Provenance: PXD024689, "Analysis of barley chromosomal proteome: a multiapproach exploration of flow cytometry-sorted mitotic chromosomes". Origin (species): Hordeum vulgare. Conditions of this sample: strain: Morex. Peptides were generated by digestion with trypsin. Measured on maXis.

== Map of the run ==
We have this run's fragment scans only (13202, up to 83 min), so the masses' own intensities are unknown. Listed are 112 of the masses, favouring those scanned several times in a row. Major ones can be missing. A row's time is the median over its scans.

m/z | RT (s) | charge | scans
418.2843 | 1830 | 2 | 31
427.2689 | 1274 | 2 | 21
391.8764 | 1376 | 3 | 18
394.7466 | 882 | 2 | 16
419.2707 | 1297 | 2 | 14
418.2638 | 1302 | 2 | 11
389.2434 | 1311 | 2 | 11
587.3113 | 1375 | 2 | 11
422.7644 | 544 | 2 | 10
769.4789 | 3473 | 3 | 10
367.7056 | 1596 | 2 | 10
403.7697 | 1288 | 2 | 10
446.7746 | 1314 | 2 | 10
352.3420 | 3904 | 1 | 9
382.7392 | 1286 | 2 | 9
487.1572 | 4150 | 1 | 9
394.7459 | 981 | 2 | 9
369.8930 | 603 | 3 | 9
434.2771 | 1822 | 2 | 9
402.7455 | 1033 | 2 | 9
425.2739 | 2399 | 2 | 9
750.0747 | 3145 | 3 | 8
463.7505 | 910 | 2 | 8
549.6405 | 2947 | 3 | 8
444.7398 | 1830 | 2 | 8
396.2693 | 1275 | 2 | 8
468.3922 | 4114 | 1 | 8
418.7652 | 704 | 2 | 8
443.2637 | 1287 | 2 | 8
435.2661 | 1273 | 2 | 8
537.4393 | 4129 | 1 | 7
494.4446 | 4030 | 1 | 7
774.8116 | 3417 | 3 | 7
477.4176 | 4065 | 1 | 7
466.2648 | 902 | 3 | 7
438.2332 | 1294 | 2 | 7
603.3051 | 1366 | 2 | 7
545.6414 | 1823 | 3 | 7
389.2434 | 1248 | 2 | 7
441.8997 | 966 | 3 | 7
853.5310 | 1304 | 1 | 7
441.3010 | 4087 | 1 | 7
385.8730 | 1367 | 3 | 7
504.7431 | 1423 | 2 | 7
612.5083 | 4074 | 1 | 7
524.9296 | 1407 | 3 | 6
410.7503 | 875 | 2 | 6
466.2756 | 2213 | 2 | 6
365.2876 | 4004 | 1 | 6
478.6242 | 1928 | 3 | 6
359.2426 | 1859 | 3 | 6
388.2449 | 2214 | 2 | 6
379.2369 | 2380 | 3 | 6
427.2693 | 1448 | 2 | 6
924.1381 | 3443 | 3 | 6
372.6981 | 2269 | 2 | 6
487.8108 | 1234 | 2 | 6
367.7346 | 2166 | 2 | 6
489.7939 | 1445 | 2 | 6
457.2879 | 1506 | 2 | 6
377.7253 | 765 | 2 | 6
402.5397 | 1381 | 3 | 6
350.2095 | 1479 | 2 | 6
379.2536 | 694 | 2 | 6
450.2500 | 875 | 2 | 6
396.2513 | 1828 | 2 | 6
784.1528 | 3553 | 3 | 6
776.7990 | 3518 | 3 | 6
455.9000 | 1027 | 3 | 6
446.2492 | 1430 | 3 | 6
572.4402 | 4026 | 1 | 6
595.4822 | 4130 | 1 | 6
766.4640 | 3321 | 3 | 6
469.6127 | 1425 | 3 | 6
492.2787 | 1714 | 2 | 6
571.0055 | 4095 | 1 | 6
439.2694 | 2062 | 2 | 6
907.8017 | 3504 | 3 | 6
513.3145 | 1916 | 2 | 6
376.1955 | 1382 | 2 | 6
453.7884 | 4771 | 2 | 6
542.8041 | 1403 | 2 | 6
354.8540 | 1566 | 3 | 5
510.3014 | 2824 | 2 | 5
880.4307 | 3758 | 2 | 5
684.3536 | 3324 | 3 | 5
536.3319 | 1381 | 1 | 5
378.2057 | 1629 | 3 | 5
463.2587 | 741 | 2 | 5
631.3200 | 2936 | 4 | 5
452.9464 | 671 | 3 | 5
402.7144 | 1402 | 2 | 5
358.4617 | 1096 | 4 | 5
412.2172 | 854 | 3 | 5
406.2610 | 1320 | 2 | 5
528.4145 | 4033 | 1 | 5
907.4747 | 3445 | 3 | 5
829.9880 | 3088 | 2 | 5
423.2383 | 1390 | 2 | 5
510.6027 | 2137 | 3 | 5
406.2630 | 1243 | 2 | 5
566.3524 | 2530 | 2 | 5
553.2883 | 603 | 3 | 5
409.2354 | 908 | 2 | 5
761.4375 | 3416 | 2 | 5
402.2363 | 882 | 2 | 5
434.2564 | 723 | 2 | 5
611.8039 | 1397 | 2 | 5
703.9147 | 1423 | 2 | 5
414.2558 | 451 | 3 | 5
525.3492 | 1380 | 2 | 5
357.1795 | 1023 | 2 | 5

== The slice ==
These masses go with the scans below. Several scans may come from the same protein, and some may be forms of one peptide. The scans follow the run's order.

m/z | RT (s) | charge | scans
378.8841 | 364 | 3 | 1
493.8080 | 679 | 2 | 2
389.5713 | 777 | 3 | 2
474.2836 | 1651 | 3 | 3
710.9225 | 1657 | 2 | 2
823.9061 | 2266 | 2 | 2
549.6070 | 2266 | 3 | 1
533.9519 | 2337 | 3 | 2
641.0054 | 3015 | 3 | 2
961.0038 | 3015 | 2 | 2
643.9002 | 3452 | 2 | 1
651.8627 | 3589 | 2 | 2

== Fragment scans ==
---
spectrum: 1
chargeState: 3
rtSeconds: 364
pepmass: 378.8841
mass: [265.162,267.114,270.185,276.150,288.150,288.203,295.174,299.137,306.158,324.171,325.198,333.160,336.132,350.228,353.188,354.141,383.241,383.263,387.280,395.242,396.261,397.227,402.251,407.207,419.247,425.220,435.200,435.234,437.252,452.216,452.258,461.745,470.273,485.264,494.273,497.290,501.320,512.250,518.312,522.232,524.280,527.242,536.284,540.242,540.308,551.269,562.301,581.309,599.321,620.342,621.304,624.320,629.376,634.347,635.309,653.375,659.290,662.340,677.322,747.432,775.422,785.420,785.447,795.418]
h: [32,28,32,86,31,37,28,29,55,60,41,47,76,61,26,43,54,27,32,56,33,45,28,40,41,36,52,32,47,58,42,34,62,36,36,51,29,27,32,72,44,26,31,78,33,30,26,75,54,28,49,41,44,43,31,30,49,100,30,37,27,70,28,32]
Leading candidate: LVHSVESHVK
Certainty: very strong, 99%
What each peak is: y3 383.241 | b4-18 419.247 | b4 437.252 | y4-18 452.258 | y8(2+) 461.745 | y4 470.273 | b5-18 518.312 | y5-18 581.309 | y5 599.321 | y7 785.420

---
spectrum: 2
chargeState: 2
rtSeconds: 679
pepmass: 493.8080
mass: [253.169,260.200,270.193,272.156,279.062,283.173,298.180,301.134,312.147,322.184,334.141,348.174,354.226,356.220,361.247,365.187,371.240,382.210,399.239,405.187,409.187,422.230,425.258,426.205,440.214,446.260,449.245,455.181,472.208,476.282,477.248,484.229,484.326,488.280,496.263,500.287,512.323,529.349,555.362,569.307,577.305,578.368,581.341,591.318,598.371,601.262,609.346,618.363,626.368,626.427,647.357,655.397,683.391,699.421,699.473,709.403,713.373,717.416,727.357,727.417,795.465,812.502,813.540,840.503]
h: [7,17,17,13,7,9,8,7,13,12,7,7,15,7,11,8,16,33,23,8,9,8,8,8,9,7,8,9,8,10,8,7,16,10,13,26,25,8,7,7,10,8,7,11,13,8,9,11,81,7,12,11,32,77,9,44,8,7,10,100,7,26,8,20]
Leading candidate: LRELNTLK
Certainty: very strong, 99%
What each peak is: b2-17 253.169 | y2 260.200 | b2 270.193 | y3 361.247 | a3 371.240 | b3-17 382.210 | b3 399.239 | a4 484.326 | b4 512.323 | a5 598.371 | b5-17 609.346 | b5 626.368 | y6-18 699.421 | b6-18 709.403 | y6 717.416 | b6 727.417 | a7 812.502 | b7 840.503

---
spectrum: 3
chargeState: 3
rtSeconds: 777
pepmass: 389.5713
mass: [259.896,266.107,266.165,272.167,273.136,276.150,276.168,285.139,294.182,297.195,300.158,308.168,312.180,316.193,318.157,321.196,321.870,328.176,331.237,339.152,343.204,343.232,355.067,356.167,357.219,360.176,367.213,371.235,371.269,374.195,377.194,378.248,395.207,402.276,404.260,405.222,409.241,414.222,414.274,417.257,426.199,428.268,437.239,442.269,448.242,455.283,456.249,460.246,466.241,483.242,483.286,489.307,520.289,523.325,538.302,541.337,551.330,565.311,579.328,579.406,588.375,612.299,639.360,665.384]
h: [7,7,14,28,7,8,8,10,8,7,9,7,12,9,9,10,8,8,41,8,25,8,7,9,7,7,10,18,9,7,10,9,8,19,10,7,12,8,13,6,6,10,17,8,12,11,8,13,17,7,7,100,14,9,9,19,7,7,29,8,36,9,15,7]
Leading candidate: HKEALVSALAK
Certainty: very strong, 99%
What each peak is: b2 266.165 | y3 331.237 | a3 367.213 | internal-ALVS 371.235 | b3-18 377.194 | b3 395.207 | y4 402.276 | y9-18(2+) 442.269 | b4-18 448.242 | b4 466.241 | y5 489.307 | b5 579.328 | y6 588.375

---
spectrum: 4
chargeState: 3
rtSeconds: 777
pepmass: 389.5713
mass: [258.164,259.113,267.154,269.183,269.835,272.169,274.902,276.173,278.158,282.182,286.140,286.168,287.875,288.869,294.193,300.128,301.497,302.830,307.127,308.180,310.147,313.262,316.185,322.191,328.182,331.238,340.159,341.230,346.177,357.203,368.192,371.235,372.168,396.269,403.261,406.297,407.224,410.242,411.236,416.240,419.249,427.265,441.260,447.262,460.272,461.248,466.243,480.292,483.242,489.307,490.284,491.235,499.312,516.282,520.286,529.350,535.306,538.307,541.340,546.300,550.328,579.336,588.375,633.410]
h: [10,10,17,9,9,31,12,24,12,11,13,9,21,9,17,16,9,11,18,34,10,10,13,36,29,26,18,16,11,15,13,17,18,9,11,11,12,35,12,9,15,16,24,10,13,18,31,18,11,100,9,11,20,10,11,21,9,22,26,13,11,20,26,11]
The same precursor as scan 3 and at about the same time. Shared peaks include that scan's b4, b5, y3, y5 and y6.
Leading candidate: HKEALVSALAK
Certainty: strong, 90%
What each peak is: y3 331.238 | b4 466.243 | y5 489.307 | b5 579.336 | y6 588.375

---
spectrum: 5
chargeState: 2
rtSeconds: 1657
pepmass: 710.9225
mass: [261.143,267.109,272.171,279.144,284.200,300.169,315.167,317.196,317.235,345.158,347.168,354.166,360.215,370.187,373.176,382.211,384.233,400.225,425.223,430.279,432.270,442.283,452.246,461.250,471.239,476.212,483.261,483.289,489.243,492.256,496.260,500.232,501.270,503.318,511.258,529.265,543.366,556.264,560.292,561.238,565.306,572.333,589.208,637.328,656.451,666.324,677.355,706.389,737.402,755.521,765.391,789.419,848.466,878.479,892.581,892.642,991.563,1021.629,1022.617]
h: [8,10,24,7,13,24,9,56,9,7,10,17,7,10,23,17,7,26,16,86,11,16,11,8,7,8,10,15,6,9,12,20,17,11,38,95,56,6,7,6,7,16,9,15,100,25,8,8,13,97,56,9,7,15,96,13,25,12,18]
Leading candidate: GVDKEHVLLLAAR
Certainty: very strong, 99%
What each peak is: internal-EH 267.109 | y3-17 300.169 | y3 317.196 | internal-DKE 373.176 | b4-18 382.211 | b4 400.225 | y4 430.279 | a5 501.270 | b5-18 511.258 | b5 529.265 | y5 543.366 | y6 656.451 | b6 666.324 | a7 737.402 | y7 755.521 | b7 765.391 | b8 878.479 | y8 892.581 | b9 991.563 | y9 1021.629

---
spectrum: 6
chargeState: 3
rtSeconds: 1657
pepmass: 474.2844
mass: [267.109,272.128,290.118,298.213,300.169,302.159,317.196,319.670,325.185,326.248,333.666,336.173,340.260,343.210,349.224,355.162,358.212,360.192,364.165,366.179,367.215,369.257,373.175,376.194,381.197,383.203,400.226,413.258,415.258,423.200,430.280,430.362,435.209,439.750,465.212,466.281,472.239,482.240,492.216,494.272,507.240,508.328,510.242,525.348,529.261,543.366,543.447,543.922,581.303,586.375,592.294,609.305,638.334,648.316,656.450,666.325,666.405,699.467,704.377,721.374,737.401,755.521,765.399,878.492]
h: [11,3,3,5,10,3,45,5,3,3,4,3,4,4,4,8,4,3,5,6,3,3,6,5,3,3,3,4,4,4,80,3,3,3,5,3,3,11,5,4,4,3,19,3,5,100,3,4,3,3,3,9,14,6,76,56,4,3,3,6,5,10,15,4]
Same neutral mass as scan 5, at another charge and at about the same time. The peaks in common include that scan's b6, b7, b8, y3, y4, y5, y6 and y7.
Leading candidate: GVDKEHVLLLAAR
Certainty: very strong, 99%
What each peak is: b3 272.128 | internal-LLA 298.213 | y3-17 300.169 | y3 317.196 | internal-VLL 326.248 | b6(2+) 333.666 | internal-DKE-18 355.162 | internal-EHV 366.179 | internal-DKE 373.175 | b7(2+) 383.203 | b4 400.226 | y4-17 413.258 | y4 430.280 | b8(2+) 439.750 | b5 529.261 | y5 543.366 | a6 638.334 | b6-18 648.316 | y6 656.450 | b6 666.325 | a7 737.401 | y7 755.521 | b7 765.399 | b8 878.492

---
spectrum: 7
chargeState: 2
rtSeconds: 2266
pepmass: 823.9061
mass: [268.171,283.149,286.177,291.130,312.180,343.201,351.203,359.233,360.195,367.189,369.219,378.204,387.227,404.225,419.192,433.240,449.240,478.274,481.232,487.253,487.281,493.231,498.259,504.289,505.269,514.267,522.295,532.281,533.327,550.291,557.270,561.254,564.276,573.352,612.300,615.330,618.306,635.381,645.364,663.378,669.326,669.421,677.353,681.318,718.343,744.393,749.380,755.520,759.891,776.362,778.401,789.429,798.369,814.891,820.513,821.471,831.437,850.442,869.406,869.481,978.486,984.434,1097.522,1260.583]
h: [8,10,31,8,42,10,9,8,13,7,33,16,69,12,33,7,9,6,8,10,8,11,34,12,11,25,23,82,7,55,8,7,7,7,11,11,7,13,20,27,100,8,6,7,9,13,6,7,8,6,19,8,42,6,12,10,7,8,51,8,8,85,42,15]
Leading candidate: TALTYIDAEGNWHR
Certainty: very strong, 99%
What each peak is: b3-18 268.171 | b3 286.177 | y2 312.180 | a4 359.233 | internal-LTY-18 360.195 | b4-18 369.219 | internal-LTY 378.204 | b4 387.227 | internal-ALTY 449.240 | y3-17 481.232 | internal-TYID 493.231 | y3 498.259 | a5 522.295 | b5-18 532.281 | b5 550.291 | y4 612.300 | a6 635.381 | b6-18 645.364 | b6 663.378 | y5 669.326 | y11(2+) 681.318 | b7 778.401 | y6 798.369 | prec-18(2+) 814.891 | b8-18 831.437 | y7 869.406 | b9 978.486 | y8 984.434 | y9 1097.522 | y10 1260.583

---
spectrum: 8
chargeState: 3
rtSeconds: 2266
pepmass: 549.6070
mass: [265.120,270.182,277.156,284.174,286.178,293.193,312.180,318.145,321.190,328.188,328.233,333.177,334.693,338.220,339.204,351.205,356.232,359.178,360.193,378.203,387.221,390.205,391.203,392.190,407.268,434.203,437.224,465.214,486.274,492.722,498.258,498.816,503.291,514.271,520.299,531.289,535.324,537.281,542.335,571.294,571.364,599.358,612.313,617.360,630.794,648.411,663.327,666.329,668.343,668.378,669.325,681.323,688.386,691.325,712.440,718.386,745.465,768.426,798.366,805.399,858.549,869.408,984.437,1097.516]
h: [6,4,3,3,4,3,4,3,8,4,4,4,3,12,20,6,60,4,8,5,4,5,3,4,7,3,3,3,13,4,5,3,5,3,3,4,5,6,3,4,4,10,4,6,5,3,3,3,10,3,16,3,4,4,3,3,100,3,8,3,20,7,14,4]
Same neutral mass as scan 7, in a different charge state and at about the same time. Shared peaks include scan 7's y3, y4, y5, y6, y7, y8, y9 and y11(2+).
Leading candidate: TALTYIDAEGNWHR
Certainty: very strong, 99%
What each peak is: b3 286.178 | y2 312.180 | b4 387.221 | y8(2+) 492.722 | y3 498.258 | y4 612.313 | y10(2+) 630.794 | y5 669.325 | y11(2+) 681.323 | y6 798.366 | y7 869.408 | y8 984.437 | y9 1097.516

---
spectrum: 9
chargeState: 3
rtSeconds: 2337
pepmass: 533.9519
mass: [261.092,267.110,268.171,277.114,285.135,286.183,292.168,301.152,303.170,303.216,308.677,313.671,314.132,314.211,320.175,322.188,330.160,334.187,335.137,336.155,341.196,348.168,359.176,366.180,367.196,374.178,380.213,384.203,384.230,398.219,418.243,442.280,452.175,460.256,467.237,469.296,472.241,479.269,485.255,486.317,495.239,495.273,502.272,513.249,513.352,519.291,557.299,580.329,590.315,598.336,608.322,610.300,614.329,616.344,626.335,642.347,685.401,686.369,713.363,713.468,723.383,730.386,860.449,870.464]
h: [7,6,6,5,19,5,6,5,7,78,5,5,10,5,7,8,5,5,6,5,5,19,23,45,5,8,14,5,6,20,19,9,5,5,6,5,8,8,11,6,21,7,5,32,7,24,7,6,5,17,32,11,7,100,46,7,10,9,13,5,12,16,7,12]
Leading candidate: EVHFLPFNPTDKR
Certainty: very strong, 99%
What each peak is: internal-HF 285.135 | y2 303.216 | y5(2+) 308.677 | b5(2+) 313.671 | b3-18 348.168 | internal-PFN 359.176 | b3 366.180 | internal-VHF 384.203 | internal-HFL 398.219 | y3 418.243 | a4 485.255 | b4-18 495.239 | internal-HFLP 495.273 | y4-17 502.272 | b4 513.249 | y4 519.291 | y5-18 598.336 | b5-18 608.322 | y5 616.344 | b5 626.335 | y11(2+) 686.369 | b12(2+) 713.363 | b6 723.383 | y6 730.386 | b7 870.464

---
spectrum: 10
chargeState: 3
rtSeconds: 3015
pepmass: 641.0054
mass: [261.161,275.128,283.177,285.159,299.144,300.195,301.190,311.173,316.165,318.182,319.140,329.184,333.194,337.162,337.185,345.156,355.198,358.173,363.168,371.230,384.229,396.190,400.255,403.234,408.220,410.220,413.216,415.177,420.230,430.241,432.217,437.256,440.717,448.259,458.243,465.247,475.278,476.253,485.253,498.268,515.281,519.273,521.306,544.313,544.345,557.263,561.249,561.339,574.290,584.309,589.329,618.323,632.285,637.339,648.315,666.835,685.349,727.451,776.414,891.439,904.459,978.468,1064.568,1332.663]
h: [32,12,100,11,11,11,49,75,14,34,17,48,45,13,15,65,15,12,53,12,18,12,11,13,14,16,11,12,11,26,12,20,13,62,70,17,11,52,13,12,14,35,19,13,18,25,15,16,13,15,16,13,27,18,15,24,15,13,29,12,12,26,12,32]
Leading candidate: IFGGTIPGTVSDKEWWK
Certainty: very strong, 99%
What each peak is: b2 261.161 | y2-17 316.165 | b3 318.182 | internal-GGTI 329.184 | y2 333.194 | internal-PGTV 355.198 | internal-FGGT 363.168 | a5 448.259 | b5-18 458.243 | b5 476.253 | y3 519.273 | b13(2+) 637.339 | y4 648.315 | y11(2+) 666.835 | y5 776.414 | y6 891.439 | y16(2+) 904.459 | y7 978.468 | y11 1332.663

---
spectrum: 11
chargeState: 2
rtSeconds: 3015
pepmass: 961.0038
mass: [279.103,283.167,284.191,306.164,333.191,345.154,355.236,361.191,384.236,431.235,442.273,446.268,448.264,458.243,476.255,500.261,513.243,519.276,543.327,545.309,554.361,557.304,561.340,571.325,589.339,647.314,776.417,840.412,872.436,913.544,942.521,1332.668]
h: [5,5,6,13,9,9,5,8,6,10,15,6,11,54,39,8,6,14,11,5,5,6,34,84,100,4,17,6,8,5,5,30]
The same neutral mass as scan 10, at another charge and at about the same time. Recurring here: that scan's b5, y2, y3, y5 and y11.
Leading candidate: IFGGTIPGTVSDKEWWK
Certainty: strong, 90%
What each peak is: y2 333.191 | b5-18 458.243 | b5 476.255 | y3 519.276 | a6 561.340 | b6-18 571.325 | b6 589.339 | y5 776.417 | y11 1332.668

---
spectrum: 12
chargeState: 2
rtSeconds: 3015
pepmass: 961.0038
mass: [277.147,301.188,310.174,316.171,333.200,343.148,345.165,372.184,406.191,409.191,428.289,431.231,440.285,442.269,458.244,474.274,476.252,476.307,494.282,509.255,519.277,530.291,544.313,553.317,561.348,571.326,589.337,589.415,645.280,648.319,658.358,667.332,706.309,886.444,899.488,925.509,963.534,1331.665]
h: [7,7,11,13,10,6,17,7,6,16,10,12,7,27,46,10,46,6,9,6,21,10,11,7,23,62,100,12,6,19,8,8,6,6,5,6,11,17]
The same precursor as scan 11 and at about the same time. Shared peaks include that scan's b5, b6 and y3.
Leading candidate: IFGGTIPGTVSDKEWWK
Certainty: strong, 90%
What each peak is: y2-17 316.171 | b5-18 458.244 | b5 476.252 | y3 519.277 | b6-18 571.326 | b6 589.337 | y4 648.319 | b10-18 925.509

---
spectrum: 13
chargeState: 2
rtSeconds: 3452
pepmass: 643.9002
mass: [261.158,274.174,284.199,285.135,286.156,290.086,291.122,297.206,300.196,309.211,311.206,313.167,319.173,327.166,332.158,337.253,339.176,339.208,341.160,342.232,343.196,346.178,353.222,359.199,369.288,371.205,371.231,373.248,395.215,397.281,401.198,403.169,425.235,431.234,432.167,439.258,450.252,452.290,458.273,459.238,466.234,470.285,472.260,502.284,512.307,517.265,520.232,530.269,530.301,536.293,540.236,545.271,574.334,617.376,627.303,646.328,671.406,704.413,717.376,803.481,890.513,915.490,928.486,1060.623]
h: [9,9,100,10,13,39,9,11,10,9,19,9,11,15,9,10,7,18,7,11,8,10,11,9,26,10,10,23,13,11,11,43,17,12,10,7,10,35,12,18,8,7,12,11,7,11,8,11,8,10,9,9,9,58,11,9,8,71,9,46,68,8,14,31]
Leading candidate: LLGLSVSPFVVR
Certainty: very strong, 99%
What each peak is: b3 284.199 | internal-LSV 300.196 | a4 369.288 | internal-LGLS 371.231 | b4 397.281 | internal-VSPF 431.234 | y5 617.376 | y6 704.413 | y7 803.481 | y8 890.513 | y10 1060.623

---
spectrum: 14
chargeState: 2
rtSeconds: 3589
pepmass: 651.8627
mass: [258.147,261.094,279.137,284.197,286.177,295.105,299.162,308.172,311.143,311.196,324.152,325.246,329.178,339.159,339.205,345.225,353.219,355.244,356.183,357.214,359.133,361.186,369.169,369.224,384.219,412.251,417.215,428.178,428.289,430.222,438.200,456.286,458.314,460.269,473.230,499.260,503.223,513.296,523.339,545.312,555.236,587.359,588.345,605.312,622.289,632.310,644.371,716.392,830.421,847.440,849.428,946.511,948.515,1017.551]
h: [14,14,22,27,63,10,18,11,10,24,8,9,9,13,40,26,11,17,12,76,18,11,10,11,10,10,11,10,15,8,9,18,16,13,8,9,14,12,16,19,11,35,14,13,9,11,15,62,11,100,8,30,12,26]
Leading candidate: SVVAVMEELVAR
Certainty: very strong, 99%
What each peak is: internal-ME 261.094 | internal-LVA 284.197 | b3 286.177 | b4-18 339.205 | y3 345.225 | b4 357.214 | a5 428.289 | b5 456.286 | y4 458.314 | internal-MEEL 503.223 | y5 587.359 | y6 716.392 | y7-17 830.421 | y7 847.440 | y8 946.511 | y9 1017.551

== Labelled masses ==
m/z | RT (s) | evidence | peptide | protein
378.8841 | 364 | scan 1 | LVHSVESHVK | Predicted protein (F2D9T2)
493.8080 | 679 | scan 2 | LRELNTLK | Ha1
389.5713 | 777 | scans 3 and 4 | HKEALVSALAK | Predicted protein (F2D9T2)
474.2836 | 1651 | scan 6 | GVDKEHVLLLAAR | Ha1
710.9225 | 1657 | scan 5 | GVDKEHVLLLAAR | Ha1
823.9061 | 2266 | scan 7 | TALTYIDAEGNWHR | Ha1
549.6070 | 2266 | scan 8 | TALTYIDAEGNWHR | Ha1
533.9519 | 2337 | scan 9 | EVHFLPFNPTDKR | Ha1
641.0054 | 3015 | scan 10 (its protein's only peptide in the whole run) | IFGGTIPGTVSDKEWWK | Ozone-responsive stress-related protein (A0A8I7BI22) (rests on one peptide)
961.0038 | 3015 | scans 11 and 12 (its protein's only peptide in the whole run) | IFGGTIPGTVSDKEWWK | Ozone-responsive stress-related protein (A0A8I7BI22) (rests on one peptide)
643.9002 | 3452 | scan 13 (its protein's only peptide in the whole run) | LLGLSVSPFVVR | Glutathione S-transferase (F2DGU9) (rests on one peptide)
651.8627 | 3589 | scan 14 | SVVAVMEELVAR | Predicted protein (F2D9T2)

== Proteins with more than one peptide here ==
- Scans 1, 3, 4 and 14: 3 peptides of Predicted protein (F2D9T2). These scans cover residues 259-268, 413-423 and 428-439 of its 535 residues.
- Scans 2, 5, 6, 7, 8 and 9: 4 peptides of Plasma membrane ATPase (Ha1, Q8H1X2). These scans cover residues 357-369, 399-425 and 926-933 of its 956 residues.